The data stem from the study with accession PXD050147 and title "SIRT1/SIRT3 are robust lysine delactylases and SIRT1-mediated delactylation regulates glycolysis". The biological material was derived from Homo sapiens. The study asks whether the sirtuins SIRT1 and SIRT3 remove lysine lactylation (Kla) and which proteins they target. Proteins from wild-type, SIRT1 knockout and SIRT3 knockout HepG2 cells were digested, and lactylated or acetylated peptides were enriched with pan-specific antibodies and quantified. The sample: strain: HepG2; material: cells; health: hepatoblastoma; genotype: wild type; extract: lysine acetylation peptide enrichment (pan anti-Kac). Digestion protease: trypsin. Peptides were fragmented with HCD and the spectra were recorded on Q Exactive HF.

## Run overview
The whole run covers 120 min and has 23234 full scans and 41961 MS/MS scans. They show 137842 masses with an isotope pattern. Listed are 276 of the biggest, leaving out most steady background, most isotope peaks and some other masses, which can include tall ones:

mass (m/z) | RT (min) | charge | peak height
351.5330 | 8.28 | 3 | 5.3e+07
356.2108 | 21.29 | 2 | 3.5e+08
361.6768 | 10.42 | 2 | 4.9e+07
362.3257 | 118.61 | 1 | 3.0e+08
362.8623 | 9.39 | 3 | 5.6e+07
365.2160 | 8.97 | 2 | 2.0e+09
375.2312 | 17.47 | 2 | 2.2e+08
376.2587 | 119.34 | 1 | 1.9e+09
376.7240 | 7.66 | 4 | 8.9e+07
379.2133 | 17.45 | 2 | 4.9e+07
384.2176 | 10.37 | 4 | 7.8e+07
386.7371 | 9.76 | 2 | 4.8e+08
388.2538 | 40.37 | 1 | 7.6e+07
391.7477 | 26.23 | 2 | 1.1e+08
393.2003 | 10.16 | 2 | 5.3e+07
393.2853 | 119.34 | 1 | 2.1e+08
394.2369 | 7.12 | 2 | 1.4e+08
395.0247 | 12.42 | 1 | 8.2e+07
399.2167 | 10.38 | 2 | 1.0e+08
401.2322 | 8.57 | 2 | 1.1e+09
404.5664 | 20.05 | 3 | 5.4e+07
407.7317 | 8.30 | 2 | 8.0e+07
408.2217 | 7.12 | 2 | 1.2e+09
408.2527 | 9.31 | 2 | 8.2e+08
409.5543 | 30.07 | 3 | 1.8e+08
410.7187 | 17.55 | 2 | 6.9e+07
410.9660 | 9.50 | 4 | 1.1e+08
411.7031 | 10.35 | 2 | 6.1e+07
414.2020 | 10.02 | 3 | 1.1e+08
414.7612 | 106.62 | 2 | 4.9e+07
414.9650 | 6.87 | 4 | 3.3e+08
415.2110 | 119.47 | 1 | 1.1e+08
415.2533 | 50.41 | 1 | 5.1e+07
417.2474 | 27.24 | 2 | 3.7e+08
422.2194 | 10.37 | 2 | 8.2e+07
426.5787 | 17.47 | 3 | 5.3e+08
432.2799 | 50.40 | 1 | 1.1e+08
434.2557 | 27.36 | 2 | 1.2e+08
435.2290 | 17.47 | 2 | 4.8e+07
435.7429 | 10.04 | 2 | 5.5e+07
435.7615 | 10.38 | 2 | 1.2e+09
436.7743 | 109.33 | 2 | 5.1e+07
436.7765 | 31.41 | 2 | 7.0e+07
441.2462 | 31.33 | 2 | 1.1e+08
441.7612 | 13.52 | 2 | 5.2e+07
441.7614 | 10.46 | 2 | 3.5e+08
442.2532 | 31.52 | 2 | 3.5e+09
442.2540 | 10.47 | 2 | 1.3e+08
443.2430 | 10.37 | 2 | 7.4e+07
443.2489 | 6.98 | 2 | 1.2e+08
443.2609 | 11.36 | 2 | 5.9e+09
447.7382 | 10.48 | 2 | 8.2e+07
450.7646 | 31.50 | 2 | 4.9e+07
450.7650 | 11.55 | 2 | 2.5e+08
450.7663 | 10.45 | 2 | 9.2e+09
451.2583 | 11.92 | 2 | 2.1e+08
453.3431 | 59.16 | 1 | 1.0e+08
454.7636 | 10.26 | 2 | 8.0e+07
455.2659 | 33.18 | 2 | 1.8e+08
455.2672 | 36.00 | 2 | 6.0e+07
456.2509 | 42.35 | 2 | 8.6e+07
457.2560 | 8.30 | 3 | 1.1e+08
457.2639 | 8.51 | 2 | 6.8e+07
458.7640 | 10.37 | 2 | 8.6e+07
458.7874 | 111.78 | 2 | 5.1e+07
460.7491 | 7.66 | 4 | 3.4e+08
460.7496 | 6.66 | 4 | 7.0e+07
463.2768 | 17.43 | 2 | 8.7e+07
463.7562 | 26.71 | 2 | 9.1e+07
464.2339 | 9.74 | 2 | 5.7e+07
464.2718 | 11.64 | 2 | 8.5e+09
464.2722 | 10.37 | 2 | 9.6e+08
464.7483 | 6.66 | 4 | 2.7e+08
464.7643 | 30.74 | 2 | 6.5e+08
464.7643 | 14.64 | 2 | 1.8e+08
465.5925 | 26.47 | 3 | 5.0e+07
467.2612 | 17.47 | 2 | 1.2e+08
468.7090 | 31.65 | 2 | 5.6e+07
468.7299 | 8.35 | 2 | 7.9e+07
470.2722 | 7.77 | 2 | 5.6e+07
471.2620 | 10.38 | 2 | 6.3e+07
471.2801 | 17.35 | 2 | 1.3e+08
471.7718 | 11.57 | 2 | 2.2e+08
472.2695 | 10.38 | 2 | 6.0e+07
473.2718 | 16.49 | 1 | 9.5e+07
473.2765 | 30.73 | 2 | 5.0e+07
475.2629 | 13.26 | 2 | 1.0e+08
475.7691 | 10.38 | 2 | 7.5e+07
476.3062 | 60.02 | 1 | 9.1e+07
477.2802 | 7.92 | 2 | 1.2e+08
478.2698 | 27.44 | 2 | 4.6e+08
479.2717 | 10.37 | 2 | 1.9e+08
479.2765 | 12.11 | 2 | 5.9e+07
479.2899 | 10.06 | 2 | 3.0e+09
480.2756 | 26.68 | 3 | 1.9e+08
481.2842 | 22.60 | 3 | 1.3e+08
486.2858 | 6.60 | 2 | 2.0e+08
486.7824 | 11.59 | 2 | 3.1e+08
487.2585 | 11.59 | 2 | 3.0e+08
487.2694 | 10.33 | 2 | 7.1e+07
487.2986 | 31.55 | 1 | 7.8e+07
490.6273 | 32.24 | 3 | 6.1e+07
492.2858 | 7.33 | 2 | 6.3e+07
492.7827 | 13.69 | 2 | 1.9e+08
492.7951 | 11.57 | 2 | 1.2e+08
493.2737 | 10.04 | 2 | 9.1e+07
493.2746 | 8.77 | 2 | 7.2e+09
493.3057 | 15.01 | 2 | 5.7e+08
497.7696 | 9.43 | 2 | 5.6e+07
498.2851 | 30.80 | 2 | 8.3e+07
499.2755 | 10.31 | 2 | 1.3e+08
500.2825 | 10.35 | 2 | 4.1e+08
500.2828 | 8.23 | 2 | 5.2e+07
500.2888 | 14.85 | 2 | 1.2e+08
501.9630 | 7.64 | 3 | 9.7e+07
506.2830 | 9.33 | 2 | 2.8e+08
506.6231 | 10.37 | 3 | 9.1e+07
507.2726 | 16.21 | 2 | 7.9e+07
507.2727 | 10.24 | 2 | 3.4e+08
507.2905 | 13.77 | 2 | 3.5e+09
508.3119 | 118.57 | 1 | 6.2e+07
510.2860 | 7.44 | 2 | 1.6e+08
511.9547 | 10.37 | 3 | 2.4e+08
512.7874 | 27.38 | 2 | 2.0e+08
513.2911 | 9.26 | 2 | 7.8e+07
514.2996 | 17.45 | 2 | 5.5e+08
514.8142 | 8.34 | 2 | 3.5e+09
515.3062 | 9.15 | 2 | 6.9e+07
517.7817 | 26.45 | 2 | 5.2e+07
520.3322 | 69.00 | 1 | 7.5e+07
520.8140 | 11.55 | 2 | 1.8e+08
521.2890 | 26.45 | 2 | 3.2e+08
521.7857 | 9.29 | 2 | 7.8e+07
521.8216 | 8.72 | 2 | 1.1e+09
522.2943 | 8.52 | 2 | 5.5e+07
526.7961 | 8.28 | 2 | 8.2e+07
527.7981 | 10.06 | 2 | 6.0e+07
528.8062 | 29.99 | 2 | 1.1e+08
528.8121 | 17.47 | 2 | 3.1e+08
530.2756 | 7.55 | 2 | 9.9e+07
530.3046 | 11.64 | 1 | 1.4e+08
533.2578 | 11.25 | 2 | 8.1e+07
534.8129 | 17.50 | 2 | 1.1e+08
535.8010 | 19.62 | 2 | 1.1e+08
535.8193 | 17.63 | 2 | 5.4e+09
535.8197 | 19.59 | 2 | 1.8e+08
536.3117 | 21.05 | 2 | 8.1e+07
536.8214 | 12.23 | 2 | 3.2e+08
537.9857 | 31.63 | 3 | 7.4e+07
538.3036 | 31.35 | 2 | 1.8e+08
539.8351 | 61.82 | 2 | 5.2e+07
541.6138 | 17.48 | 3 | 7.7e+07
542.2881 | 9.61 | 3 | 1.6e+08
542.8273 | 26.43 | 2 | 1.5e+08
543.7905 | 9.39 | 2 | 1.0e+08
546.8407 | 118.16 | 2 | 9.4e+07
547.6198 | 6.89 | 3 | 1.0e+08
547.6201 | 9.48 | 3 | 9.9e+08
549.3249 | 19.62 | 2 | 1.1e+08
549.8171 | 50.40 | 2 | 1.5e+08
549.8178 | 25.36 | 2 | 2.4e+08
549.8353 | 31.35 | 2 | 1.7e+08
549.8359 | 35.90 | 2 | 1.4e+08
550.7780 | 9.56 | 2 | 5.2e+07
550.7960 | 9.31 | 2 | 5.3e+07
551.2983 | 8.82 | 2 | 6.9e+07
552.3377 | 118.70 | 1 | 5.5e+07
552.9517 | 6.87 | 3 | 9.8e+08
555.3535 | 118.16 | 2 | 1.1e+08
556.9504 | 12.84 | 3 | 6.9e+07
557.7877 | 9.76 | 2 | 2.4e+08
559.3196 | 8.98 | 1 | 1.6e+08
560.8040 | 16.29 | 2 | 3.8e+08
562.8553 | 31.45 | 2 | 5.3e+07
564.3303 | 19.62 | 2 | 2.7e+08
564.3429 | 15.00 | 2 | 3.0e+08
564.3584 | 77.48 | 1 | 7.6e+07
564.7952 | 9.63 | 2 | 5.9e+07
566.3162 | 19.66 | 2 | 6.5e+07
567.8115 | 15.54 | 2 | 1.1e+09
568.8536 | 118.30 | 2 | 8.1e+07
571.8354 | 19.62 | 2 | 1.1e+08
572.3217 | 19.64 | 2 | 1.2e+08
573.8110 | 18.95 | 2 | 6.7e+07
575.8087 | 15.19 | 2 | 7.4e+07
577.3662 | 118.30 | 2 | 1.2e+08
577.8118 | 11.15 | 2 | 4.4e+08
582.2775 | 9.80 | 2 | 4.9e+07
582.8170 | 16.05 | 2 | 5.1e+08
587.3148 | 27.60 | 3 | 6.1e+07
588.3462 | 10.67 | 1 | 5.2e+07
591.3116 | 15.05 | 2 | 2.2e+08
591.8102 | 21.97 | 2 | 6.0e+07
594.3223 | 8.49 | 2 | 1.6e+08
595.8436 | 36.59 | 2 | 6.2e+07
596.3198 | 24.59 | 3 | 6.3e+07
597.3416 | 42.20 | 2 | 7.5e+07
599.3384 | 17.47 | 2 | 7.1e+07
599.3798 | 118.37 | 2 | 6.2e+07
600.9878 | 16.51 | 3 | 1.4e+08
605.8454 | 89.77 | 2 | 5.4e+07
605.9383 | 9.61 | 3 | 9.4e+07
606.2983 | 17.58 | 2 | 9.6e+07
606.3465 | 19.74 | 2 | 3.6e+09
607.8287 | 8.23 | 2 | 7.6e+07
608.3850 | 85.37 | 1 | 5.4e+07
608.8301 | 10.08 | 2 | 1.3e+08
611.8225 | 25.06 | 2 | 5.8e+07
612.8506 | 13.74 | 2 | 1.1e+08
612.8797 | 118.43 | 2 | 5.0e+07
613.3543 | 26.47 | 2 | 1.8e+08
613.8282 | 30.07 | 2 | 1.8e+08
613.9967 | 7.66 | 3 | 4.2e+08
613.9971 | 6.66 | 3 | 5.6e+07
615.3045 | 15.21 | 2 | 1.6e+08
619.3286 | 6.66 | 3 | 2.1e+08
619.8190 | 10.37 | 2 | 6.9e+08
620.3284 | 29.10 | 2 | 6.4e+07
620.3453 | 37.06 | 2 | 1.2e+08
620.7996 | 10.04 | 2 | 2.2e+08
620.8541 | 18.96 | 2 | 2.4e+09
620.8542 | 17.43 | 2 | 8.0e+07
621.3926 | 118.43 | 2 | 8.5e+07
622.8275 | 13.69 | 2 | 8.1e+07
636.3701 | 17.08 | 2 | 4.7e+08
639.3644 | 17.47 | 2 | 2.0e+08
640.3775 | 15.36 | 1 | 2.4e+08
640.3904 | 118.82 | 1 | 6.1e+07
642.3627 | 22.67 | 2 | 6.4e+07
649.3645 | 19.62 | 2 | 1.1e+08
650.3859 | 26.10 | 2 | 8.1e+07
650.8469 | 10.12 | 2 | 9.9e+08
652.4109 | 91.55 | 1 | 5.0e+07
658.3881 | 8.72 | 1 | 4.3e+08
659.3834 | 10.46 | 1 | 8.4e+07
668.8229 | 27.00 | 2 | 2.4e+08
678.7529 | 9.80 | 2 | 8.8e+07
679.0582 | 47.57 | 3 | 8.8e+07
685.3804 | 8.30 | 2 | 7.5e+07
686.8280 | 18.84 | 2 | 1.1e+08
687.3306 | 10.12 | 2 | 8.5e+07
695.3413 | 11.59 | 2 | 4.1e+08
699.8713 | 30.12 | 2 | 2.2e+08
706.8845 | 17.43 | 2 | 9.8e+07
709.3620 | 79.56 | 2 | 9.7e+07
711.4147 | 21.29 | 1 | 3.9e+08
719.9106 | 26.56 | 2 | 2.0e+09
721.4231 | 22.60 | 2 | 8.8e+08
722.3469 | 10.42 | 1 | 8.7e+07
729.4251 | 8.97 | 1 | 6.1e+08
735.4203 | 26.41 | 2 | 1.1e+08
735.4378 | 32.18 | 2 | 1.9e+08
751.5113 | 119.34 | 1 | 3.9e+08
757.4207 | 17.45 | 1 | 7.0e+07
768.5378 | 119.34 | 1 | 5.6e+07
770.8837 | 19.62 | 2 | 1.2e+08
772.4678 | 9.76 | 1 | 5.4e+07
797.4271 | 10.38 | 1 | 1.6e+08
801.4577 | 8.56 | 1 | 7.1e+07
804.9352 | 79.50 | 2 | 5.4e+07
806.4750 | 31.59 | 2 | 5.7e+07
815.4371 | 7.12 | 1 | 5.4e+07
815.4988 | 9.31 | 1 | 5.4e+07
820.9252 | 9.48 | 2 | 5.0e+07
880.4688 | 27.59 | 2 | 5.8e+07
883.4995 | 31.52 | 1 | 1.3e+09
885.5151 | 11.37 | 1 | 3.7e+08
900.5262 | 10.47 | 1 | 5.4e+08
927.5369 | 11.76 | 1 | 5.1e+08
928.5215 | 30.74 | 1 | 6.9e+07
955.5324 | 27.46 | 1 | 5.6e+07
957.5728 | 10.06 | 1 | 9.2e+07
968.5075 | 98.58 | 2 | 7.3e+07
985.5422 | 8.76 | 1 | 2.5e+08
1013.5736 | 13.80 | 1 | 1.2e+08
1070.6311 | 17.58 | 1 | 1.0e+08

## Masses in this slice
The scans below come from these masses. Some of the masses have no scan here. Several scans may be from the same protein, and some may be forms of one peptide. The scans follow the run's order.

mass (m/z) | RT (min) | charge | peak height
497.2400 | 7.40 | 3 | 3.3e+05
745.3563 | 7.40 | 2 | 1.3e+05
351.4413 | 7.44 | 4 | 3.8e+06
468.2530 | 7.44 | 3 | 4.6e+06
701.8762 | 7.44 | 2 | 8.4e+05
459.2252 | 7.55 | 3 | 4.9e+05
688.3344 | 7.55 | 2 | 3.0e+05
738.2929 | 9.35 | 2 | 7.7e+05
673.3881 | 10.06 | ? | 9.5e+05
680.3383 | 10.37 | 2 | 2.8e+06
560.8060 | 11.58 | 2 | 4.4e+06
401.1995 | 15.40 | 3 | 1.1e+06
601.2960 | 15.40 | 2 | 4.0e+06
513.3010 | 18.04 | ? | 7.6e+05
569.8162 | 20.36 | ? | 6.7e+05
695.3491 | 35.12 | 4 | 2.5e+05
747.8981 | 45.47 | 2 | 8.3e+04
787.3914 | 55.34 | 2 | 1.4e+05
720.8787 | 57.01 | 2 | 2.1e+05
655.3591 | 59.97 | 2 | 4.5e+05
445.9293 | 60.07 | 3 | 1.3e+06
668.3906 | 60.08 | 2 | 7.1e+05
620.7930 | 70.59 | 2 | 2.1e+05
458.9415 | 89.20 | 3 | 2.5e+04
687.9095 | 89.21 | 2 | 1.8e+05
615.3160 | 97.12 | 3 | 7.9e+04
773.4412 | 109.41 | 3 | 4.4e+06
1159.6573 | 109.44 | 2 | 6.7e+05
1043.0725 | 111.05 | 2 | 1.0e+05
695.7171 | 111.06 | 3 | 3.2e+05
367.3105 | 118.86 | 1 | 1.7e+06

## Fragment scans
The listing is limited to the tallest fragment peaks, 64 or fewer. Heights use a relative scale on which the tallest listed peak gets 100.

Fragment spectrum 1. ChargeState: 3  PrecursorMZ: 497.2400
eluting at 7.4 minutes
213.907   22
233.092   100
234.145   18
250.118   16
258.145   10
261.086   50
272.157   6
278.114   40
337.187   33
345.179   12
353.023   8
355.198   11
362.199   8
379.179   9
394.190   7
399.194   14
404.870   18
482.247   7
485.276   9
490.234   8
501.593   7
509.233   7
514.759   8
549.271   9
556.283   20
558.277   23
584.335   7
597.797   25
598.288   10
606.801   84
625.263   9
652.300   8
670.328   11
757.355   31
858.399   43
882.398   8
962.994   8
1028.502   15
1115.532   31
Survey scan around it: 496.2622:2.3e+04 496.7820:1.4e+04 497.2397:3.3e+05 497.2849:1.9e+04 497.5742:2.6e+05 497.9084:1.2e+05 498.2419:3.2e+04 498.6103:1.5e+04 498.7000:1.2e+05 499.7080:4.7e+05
First choice: YNPSK[+42.0106]TSNGHQSK
Confidence in the match: 99%
Other possibilities: n/a
Source protein: AF4/FMR2 family member 4 (AFF4, Q9UHB7)
Explained peaks:
mz,ion
234.15,y2
362.20,y3
556.28,y5
670.33,y6
757.36,y7
379.18,y7(2+)
858.40,y8
1028.50,y9
514.76,y9(2+)
1115.53,y10
558.28,y10(2+)
606.80,y11(2+)
404.87,y11(3+)
278.11,b2
345.18,y3-NH3
549.27,y10-H2O(2+)
597.80,y11-H2O(2+)
598.29,y11-NH3(2+)
261.09,b2-NH3
250.12,a2
258.15,internal SK[+42.0106]
272.16,internal K[+42.0106]T
337.19,internal PSK[+42.0106]-H2O
355.20,internal PSK[+42.0106]

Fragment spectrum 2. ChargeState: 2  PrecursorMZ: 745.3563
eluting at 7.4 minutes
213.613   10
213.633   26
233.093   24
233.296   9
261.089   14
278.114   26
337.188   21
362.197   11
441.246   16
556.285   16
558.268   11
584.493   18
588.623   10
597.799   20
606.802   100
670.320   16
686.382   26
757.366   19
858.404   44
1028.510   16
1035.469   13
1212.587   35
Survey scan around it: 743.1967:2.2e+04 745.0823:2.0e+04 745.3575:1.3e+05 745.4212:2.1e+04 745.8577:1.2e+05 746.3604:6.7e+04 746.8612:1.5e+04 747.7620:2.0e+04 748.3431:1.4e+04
The same neutral mass as scan 1, in a different charge state and at about the same time. Recurring here: scan 1's y3, y5, y6, y7, y8, y9, y10(2+) and y11(2+).
First choice: YNPSK[+42.0106]TSNGHQSK
Confidence in the match: 99%
Other possibilities: n/a
Source protein: AF4/FMR2 family member 4 (AFF4, Q9UHB7)
Explained peaks:
mz,ion
362.20,y3
556.29,y5
670.32,y6
757.37,y7
858.40,y8
1028.51,y9
558.27,y10(2+)
1212.59,y11
606.80,y11(2+)
278.11,b2
597.80,y11-H2O(2+)
261.09,b2-NH3

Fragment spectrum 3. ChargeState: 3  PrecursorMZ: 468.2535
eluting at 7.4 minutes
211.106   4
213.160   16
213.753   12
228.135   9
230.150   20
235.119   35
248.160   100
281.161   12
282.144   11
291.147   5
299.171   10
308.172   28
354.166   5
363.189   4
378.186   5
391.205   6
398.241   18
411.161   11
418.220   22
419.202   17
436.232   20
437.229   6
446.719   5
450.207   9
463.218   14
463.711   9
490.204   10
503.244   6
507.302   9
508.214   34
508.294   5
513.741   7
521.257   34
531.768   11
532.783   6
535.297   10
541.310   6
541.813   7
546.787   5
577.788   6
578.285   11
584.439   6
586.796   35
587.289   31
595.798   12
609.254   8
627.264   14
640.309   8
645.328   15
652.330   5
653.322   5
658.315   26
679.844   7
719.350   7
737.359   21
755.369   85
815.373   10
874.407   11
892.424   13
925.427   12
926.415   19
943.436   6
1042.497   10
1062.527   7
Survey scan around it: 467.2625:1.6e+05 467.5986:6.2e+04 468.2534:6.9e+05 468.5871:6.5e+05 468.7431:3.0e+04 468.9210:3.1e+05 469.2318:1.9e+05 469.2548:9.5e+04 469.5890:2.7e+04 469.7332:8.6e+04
First choice: IVQK[+42.0106]HPHTGDTK
Confidence in the match: 99%
Other possibilities: n/a
Source protein: Death-associated protein 1 (DAP, P51397)
Explained peaks:
mz,ion
248.16,y2
363.19,y3
521.26,y5
658.32,y6
755.37,y7
378.19,y7(2+)
892.42,y8
446.72,y8(2+)
1062.53,y9
531.77,y9(2+)
595.80,y10(2+)
645.33,y11(2+)
213.16,b2
230.15,y2-H2O
503.24,y5-H2O
640.31,y6-H2O
737.36,y7-H2O
874.41,y8-H2O
586.80,y10-H2O(2+)
587.29,y10-NH3(2+)
228.14,internal VQ
235.12,internal HP
299.17,internal QK[+42.0106]
308.17,internal K[+42.0106]H
398.24,internal VQK[+42.0106]
411.16,internal HTGD
436.23,internal QK[+42.0106]H
508.21,internal PHTGD
535.30,internal VQK[+42.0106]H

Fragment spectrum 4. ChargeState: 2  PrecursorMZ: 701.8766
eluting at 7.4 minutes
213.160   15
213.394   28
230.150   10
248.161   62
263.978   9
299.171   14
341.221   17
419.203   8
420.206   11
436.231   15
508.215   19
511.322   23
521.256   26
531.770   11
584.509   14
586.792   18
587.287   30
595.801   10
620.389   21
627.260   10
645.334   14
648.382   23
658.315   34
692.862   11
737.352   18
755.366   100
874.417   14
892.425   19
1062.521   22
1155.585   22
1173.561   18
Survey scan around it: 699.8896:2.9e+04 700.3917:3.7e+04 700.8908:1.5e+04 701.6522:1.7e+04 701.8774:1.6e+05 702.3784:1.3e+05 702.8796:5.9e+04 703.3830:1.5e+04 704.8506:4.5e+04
Same neutral mass as scan 3, at another charge and at about the same time. Shared peaks include that scan's y5, y6, y7, y8, y9, y9(2+), y10(2+) and y11(2+).
First choice: IVQK[+42.0106]HPHTGDTK
Confidence in the match: 99%
Other possibilities: n/a
Source protein: Death-associated protein 1 (DAP, P51397)
Explained peaks:
mz,ion
248.16,y2
420.21,y4
521.26,y5
658.32,y6
755.37,y7
892.43,y8
1062.52,y9
531.77,y9(2+)
595.80,y10(2+)
645.33,y11(2+)
213.16,b2
341.22,b3
511.32,b4
648.38,b5
1155.59,b10
230.15,y2-H2O
737.35,y7-H2O
874.42,y8-H2O
1173.56,y10-NH3
586.79,y10-H2O(2+)
587.29,y10-NH3(2+)
620.39,a5
692.86,parent-H2O(2+)
299.17,internal QK[+42.0106]
436.23,internal QK[+42.0106]H
508.22,internal PHTGD

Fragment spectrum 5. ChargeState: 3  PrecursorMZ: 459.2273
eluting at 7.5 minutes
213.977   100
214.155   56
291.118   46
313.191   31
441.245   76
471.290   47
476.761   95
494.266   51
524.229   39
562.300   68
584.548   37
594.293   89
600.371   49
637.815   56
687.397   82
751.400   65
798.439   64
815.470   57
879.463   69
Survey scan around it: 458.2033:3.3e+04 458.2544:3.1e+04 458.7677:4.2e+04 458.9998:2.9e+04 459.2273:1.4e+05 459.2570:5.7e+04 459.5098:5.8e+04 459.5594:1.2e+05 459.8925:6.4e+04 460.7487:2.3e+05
First choice: TSNGHQSK[+42.0106]SM[+15.9949]LK
Confidence in the match: 90%
Other possibilities: n/a
Source protein: AF4/FMR2 family member 4 (AFF4, Q9UHB7)
Explained peaks:
mz,ion
494.27,y4
751.40,y6
879.46,y7
594.29,y10(2+)
637.82,y11(2+)
600.37,y5-CH4SO
562.30,y10-CH4SO(2+)

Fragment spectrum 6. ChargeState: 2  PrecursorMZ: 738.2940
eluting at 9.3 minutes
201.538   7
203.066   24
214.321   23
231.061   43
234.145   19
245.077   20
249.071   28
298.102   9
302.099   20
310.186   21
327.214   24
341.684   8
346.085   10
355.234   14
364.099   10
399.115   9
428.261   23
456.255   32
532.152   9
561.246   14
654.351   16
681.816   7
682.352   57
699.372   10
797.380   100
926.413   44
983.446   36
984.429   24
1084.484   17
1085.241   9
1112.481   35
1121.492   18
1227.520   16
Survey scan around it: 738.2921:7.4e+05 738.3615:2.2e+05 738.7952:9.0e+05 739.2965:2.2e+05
First choice: K[+42.0106]REPEDEGEDDD
Confidence in the match: 98%
Other possibilities: n/a
Source protein: Acidic leucine-rich nuclear phosphoprotein 32 family member A (ANP32A, P39687)
Explained peaks:
mz,ion
249.07,y2
364.10,y3
327.21,b2
456.26,b3
682.35,b5
797.38,b6
926.41,b7
983.45,b8
1112.48,b9
1227.52,b10
231.06,y2-H2O
346.09,y3-H2O
532.15,y5-H2O
310.19,b2-NH3
428.26,a3
1084.48,a9
245.08,internal ED
302.10,internal DEG

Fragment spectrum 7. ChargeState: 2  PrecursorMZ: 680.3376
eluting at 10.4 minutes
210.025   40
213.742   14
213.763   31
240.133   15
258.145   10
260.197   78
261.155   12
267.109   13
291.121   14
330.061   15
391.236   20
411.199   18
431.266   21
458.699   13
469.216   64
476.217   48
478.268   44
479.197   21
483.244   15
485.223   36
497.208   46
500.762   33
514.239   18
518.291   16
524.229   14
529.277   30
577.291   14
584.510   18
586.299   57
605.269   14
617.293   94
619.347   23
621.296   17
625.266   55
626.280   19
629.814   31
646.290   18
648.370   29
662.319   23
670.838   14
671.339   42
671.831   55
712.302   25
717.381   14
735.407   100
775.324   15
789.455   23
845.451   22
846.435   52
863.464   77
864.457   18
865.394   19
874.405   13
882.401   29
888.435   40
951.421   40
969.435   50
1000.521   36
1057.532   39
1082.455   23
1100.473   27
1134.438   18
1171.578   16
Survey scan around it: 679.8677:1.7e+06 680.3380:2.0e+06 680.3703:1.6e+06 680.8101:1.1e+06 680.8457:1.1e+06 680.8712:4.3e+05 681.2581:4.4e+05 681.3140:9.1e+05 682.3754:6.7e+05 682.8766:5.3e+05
Relative to scan 5, the neutral mass is about 16.00 Da lighter. Shifted by that mass, divided by the ion's charge: scan 5's y4 to 478.27, y6 to 735.41, y7 to 863.46, y10(2+) to 586.30, y11(2+) to 629.81.
First choice: TSNGHQSK[+42.0106]SMLK
Confidence in the match: 99%
Other possibilities: n/a
Source protein: AF4/FMR2 family member 4 (AFF4, Q9UHB7)
Explained peaks:
mz,ion
260.20,y2
391.24,y3
478.27,y4
648.37,y5
735.41,y6
863.46,y7
1000.52,y8
500.76,y8(2+)
1057.53,y9
529.28,y9(2+)
1171.58,y10
586.30,y10(2+)
629.81,y11(2+)
497.21,b5
625.27,b6
712.30,b7
882.40,b8
969.44,b9
485.22,b9(2+)
1100.47,b10
845.45,y7-H2O
846.44,y7-NH3
577.29,y10-H2O(2+)
621.30,y11-NH3(2+)
479.20,b5-H2O
951.42,b9-H2O
476.22,b9-H2O(2+)
1082.46,b10-H2O
469.22,a5
671.34,parent-H2O(2+)
671.83,parent-NH3(2+)
240.13,internal SK[+42.0106]-H2O
258.15,internal SK[+42.0106]

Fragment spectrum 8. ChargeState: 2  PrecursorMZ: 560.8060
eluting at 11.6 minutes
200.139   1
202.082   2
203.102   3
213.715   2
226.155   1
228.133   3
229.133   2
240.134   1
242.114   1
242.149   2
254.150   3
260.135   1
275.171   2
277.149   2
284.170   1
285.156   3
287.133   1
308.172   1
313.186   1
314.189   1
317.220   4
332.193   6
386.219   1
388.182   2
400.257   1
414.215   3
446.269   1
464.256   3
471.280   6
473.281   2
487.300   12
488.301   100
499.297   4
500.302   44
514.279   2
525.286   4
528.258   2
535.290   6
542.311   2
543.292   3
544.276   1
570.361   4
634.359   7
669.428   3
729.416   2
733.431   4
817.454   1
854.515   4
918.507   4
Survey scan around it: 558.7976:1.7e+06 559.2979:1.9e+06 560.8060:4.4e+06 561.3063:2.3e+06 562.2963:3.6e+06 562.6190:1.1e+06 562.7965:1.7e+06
First choice: TTGQVVAM[+15.9949]K[+42.0106]K
Confidence in the match: 80%
Other possibilities: TTGQVVAM[+15.9949]KK[+42.0106] [10%]
The site of the modification is ambiguous.
Source protein: Cyclin-dependent kinase 1 (CDK1, P06493)
Explained peaks (first sequence):
mz,ion
317.22,y2
464.26,y3
535.29,y4
634.36,y5
733.43,y6
918.51,y8
203.10,b2
388.18,b4
400.26,y3-CH4SO
570.36,y5-CH4SO
669.43,y6-CH4SO
854.52,y8-CH4SO
242.11,b3-H2O

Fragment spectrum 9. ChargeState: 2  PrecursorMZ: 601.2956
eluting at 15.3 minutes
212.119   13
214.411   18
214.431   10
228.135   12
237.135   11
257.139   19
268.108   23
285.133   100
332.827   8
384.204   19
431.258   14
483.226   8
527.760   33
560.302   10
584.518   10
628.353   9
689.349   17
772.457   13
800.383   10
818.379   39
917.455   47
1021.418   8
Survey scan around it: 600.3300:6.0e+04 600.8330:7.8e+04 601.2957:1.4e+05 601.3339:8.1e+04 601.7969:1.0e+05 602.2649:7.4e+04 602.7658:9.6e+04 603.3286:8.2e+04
First choice: FHVEEEGK[+42.0106]GK
Confidence in the match: 90%
Other possibilities: FHVEEEGKGK[+42.0106] [5%]
The site of the modification is ambiguous.
Source protein: Phosphoglycerate kinase 1 (PGK1, P00558)
Explained peaks (first sequence):
mz,ion
431.26,y4
560.30,y5
689.35,y6
818.38,y7
917.46,y8
527.76,y9(2+)
285.13,b2
384.20,b3
800.38,y7-H2O
257.14,a2
228.14,internal GK[+42.0106]
237.14,internal HV

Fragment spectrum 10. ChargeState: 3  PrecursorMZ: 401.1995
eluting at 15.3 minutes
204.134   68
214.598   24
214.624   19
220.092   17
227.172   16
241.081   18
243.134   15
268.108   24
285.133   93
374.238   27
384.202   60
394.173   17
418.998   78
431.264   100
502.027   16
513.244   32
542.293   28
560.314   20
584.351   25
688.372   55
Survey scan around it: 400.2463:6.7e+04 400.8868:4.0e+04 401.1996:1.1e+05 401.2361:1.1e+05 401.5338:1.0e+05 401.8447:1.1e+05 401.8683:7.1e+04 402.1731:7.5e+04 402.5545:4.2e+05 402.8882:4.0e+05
The same neutral mass as scan 9, in a different charge state and at about the same time. Shared peaks include that scan's b2, b3, y4 and y5.
First choice: FHVEEEGK[+42.0106]GK
Confidence in the match: 98%
Other possibilities: n/a
Source protein: Phosphoglycerate kinase 1 (PGK1, P00558)
Explained peaks:
mz,ion
204.13,y2
374.24,y3
431.26,y4
560.31,y5
285.13,b2
384.20,b3
513.24,b4
542.29,y5-H2O

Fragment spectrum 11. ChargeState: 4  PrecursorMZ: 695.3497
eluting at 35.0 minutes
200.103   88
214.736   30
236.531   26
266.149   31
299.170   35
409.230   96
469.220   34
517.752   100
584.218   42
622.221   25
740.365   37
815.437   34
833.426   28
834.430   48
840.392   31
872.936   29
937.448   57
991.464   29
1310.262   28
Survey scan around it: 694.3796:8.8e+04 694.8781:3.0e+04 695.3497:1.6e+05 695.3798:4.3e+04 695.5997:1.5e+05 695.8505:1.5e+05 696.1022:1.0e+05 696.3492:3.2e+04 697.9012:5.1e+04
First choice: TPAK[+42.0106]NLAPHHASPDPPAPPASASDPHR
Confidence in the match: 60%
Other possibilities: n/a
Source protein: Nuclear receptor corepressor 2 (NCOR2, Q9Y618), if the peptide is right
Explained peaks:
mz,ion
409.23,y3
840.39,y8
937.45,y9
469.22,y9(2+)
517.75,y10(2+)
740.37,b14(2+)
872.94,b17(2+)
266.15,internal PPA
299.17,internal NLA

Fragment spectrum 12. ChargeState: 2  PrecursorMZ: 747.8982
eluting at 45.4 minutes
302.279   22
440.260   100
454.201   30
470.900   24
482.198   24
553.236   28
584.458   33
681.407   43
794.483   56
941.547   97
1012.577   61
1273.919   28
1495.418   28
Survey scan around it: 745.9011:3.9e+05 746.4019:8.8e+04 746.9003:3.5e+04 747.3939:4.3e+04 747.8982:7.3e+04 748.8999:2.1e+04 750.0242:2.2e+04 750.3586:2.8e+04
First choice: ADTGHAFLAK[+42.0106]PPAR selected as M+1
Confidence in the match: 90%
Other possibilities: n/a
Source protein: Nuclear receptor corepressor 2 (NCOR2, Q9Y618)
Explained peaks:
mz,ion
440.26,y4
681.41,y6
794.48,y7
941.55,y8
1012.58,y9
482.20,b5
553.24,b6
454.20,a5

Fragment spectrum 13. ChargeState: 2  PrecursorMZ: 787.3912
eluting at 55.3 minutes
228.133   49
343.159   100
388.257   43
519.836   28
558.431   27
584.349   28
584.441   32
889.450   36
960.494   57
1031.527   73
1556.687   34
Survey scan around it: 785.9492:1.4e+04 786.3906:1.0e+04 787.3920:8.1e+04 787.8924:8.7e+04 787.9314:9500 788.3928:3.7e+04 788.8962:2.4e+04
First choice: GK[+42.0106]DAEAAEATAEGALK
Confidence in the match: 90%
Other possibilities: n/a
Source protein: Nuclear receptor corepressor 2 (NCOR2, Q9Y618)
Explained peaks:
mz,ion
388.26,y4
889.45,y9
960.49,y10
1031.53,y11
228.13,b2
343.16,b3

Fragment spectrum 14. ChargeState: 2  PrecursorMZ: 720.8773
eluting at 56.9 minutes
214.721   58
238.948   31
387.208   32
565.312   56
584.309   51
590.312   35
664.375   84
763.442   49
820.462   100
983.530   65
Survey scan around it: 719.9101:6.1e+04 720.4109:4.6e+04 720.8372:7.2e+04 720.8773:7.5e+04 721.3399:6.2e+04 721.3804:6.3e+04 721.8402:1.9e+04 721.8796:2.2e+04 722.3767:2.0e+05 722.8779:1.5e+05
First choice: IGEGTYGVVYK[+42.0106]GR
Confidence in the match: 90%
Other possibilities: n/a
Source protein: Cyclin-dependent kinase 1 (CDK1, P06493)
Explained peaks:
mz,ion
565.31,y4
664.38,y5
763.44,y6
820.46,y7
983.53,y8

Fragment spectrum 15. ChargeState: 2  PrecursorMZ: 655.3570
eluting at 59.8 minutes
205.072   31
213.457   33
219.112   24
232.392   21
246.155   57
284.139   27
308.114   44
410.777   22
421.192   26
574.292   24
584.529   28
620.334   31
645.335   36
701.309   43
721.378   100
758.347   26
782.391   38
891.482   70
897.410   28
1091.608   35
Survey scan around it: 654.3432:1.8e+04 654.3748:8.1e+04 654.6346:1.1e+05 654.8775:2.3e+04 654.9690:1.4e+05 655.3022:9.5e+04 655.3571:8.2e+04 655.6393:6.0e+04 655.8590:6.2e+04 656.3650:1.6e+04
First choice: AFSLK[+42.0106]TSTSAVR
Confidence in the match: 90%
Other possibilities: n/a
Source protein: Stalled ribosome sensor GCN1 (GCN1, Q92616)
Explained peaks:
mz,ion
620.33,y6
721.38,y7
891.48,y8
1091.61,y10
219.11,b2

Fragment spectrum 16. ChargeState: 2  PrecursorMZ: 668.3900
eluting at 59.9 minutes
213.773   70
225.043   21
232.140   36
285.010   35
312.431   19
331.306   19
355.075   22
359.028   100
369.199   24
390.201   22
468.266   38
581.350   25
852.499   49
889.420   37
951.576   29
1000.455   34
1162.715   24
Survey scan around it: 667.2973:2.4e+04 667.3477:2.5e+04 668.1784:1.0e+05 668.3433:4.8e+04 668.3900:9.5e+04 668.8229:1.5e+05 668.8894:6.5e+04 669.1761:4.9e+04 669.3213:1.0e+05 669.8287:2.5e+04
First choice: LAAEVTK[+42.0106]LVHGR
Confidence in the match: 99%
Other possibilities: n/a
Source protein: Tyrosine--tRNA ligase, mitochondrial (YARS2, Q9Y2Z4)
Explained peaks:
mz,ion
232.14,y2
369.20,y3
468.27,y4
581.35,y5
852.50,y7
951.58,y8

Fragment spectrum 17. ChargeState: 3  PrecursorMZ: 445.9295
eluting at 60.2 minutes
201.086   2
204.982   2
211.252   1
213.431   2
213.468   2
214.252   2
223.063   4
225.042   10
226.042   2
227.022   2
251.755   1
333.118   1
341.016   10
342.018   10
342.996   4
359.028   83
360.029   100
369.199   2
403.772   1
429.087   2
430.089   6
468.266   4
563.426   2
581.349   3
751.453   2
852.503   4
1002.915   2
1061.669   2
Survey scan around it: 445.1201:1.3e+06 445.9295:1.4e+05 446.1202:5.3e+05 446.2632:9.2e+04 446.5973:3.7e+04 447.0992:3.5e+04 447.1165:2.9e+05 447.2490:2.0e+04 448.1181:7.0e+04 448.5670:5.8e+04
The same neutral mass as scan 16, at another charge and at about the same time. The peaks in common include scan 16's y3, y4, y5 and y7.
First choice: LAAEVTK[+42.0106]LVHGR
Confidence in the match: 90%
Other possibilities: n/a
Source protein: Tyrosine--tRNA ligase, mitochondrial (YARS2, Q9Y2Z4)
Explained peaks:
mz,ion
369.20,y3
468.27,y4
581.35,y5
751.45,y6
852.50,y7

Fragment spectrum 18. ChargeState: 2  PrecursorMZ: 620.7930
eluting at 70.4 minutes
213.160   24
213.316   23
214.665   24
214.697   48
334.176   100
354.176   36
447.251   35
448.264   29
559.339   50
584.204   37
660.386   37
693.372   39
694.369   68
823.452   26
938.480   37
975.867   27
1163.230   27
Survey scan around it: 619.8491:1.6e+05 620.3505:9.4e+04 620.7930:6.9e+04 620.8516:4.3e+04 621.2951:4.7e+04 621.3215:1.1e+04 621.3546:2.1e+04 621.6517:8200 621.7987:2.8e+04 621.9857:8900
First choice: [+42.0106]-MEDYTK[+42.0106]IEK
Confidence in the match: 80%
Other possibilities: [+42.0106]-MEDYTKIEK[+42.0106] [20%]
The site of the modification is ambiguous.
Source protein: Cyclin-dependent kinase 1 (CDK1, P06493)
Explained peaks (first sequence):
mz,ion
559.34,y4
660.39,y5
823.45,y6
938.48,y7

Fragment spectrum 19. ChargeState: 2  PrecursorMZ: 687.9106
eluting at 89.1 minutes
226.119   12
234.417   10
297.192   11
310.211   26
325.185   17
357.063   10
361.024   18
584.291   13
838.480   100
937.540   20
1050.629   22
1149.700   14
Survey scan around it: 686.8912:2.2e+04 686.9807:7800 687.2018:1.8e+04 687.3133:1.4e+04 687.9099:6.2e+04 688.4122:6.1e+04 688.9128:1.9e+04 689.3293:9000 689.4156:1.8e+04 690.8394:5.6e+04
First choice: GAPVIVPELGK[+42.0106]PR
Confidence in the match: 90%
Other possibilities: n/a
Source protein: Nuclear receptor corepressor 2 (NCOR2, Q9Y618)
Explained peaks:
mz,ion
838.48,y7
937.54,y8
1050.63,y9
1149.70,y10
226.12,b3
325.19,b4
297.19,a4
310.21,internal PVI

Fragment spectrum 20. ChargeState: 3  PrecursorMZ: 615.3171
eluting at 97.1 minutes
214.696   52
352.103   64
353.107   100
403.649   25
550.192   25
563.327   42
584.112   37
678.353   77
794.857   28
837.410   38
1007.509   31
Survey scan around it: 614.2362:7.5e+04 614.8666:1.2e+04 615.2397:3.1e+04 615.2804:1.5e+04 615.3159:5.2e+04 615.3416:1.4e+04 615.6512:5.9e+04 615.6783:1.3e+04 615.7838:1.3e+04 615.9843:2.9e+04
First choice: K[+42.0106]PLFHGDSEIDQLFR
Confidence in the match: 55%
Other possibilities: [+42.0106]-KPLFHGDSEIDQLFR [5%]
The site of the modification is ambiguous.
Source protein: Cyclin-dependent kinase 1 (CDK1, P06493), if the peptide is right
Explained peaks (first sequence):
mz,ion
563.33,y4
678.35,y5
1007.51,y8
837.41,b7

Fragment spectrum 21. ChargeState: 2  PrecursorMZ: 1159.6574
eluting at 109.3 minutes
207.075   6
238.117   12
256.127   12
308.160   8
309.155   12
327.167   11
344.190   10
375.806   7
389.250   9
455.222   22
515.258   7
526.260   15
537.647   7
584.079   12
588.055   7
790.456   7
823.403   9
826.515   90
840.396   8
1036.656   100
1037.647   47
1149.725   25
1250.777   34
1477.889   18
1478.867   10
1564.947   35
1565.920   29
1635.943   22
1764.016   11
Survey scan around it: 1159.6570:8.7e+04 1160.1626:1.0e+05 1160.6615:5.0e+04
First choice: EVPASAQASGK[+42.0106]TLPIPVQITLR
Confidence in the match: 90%
Other possibilities: n/a
Source protein: Histone acetyltransferase KAT5 (KAT5, Q92993)
Explained peaks:
mz,ion
389.25,y3
826.52,y7
1036.66,y9
1149.73,y10
1250.78,y11
1477.89,y13
1564.95,y14
1764.02,y16
308.16,b3-H2O
823.40,b9-H2O
526.26,b11-NH3(2+)
238.12,internal PAS-H2O
256.13,internal PAS
327.17,internal PASA
455.22,internal PASAQ

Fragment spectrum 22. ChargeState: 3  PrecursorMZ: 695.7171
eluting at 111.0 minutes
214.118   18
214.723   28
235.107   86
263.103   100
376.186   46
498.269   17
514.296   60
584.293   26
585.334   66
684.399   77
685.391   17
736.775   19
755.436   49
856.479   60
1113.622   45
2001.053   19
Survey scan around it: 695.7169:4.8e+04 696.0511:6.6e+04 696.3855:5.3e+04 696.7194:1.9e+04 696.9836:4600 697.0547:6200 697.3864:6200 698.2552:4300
First choice: DFLAGGVAAAVSK[+42.0106]TAVAPIER
Confidence in the match: 90%
Other possibilities: n/a
Source protein: ADP/ATP translocase 1 (SLC25A4, P12235)
Explained peaks:
mz,ion
514.30,y4
585.33,y5
684.40,y6
755.44,y7
856.48,y8
1113.62,y10
263.10,b2
376.19,b3
235.11,a2
214.12,internal GGV

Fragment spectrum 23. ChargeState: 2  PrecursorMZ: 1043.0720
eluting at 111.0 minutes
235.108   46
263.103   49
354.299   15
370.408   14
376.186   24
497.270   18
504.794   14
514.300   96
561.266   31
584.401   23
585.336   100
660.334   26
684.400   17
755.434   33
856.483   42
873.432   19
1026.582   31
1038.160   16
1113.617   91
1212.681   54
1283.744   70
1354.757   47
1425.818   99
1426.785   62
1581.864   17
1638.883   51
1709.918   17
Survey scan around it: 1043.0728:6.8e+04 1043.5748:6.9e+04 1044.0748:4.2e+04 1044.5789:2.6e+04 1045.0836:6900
Same neutral mass as scan 22, at another charge and at about the same time. The peaks in common include scan 22's b2, b3, y4, y5, y6, y7, y8 and y10.
First choice: DFLAGGVAAAVSK[+42.0106]TAVAPIER
Confidence in the match: 99%
Other possibilities: n/a
Source protein: ADP/ATP translocase 1 (SLC25A4, P12235)
Explained peaks:
mz,ion
514.30,y4
585.34,y5
684.40,y6
755.43,y7
856.48,y8
1026.58,y9
1113.62,y10
1212.68,y11
1283.74,y12
1354.76,y13
1425.82,y14
263.10,b2
376.19,b3
561.27,b6
660.33,b7
873.43,b10
497.27,y4-NH3
235.11,a2

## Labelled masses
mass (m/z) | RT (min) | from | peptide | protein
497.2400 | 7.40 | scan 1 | YNPSK[+42.0106]TSNGHQSK | AFF4
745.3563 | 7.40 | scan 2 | YNPSK[+42.0106]TSNGHQSK | AFF4
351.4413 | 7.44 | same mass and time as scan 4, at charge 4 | IVQK[+42.0106]HPHTGDTK | DAP
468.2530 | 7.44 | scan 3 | IVQK[+42.0106]HPHTGDTK | DAP
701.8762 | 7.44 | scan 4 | IVQK[+42.0106]HPHTGDTK | DAP
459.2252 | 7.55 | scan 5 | TSNGHQSK[+42.0106]SM[+15.9949]LK | AFF4
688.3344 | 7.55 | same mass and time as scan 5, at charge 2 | TSNGHQSK[+42.0106]SM[+15.9949]LK | AFF4
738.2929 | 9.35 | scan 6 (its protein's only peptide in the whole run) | K[+42.0106]REPEDEGEDDD | ANP32A (rests on one peptide)
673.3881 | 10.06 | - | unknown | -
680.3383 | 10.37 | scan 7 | TSNGHQSK[+42.0106]SMLK | AFF4
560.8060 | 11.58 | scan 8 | TTGQVVAM[+15.9949]K[+42.0106]K (site uncertain) | CDK1
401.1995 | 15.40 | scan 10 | FHVEEEGK[+42.0106]GK | PGK1
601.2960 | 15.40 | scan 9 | FHVEEEGK[+42.0106]GK (site uncertain) | PGK1
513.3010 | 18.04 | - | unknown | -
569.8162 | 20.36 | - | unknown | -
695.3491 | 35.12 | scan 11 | TPAK[+42.0106]NLAPHHASPDPPAPPASASDPHR (uncertain) | NCOR2, if the peptide is right
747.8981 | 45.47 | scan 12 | ADTGHAFLAK[+42.0106]PPAR selected as M+1 | NCOR2
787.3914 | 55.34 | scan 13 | GK[+42.0106]DAEAAEATAEGALK | NCOR2
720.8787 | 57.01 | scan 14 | IGEGTYGVVYK[+42.0106]GR | CDK1
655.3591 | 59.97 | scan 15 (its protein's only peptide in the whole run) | AFSLK[+42.0106]TSTSAVR | GCN1 (rests on one peptide)
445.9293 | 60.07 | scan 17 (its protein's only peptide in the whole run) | LAAEVTK[+42.0106]LVHGR | YARS2 (rests on one peptide)
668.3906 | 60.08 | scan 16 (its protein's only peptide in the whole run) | LAAEVTK[+42.0106]LVHGR | YARS2 (rests on one peptide)
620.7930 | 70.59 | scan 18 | [+42.0106]-MEDYTK[+42.0106]IEK (site uncertain) | CDK1
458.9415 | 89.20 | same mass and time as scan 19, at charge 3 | GAPVIVPELGK[+42.0106]PR | NCOR2
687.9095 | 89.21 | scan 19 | GAPVIVPELGK[+42.0106]PR | NCOR2
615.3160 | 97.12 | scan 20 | K[+42.0106]PLFHGDSEIDQLFR (uncertain) | CDK1, if the peptide is right
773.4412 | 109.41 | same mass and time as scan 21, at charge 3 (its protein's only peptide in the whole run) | EVPASAQASGK[+42.0106]TLPIPVQITLR | KAT5 (rests on one peptide)
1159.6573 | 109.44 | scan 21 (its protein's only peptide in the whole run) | EVPASAQASGK[+42.0106]TLPIPVQITLR | KAT5 (rests on one peptide)
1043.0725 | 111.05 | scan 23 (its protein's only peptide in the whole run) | DFLAGGVAAAVSK[+42.0106]TAVAPIER | SLC25A4 (rests on one peptide)
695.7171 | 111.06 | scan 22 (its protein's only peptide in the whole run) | DFLAGGVAAAVSK[+42.0106]TAVAPIER | SLC25A4 (rests on one peptide)
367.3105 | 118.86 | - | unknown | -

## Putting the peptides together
- Scans 1, 2, 5 and 7: 2 peptides of AF4/FMR2 family member 4 (AFF4, Q9UHB7). These scans cover residues 365-381 of its 1163 residues.
- Scans 8, 14 and 18: 3 peptides of Cyclin-dependent kinase 1 (CDK1, P06493). These scans cover residues 1-22 and 25-34 of its 297 residues. Scan 20 may belong here too.
- Scans 12, 13 and 19: 3 peptides of Nuclear receptor corepressor 2 (NCOR2, Q9Y618). These scans cover residues 877-892, 1525-1537 and 1950-1963 of its 2514 residues. Scan 11 may belong here too.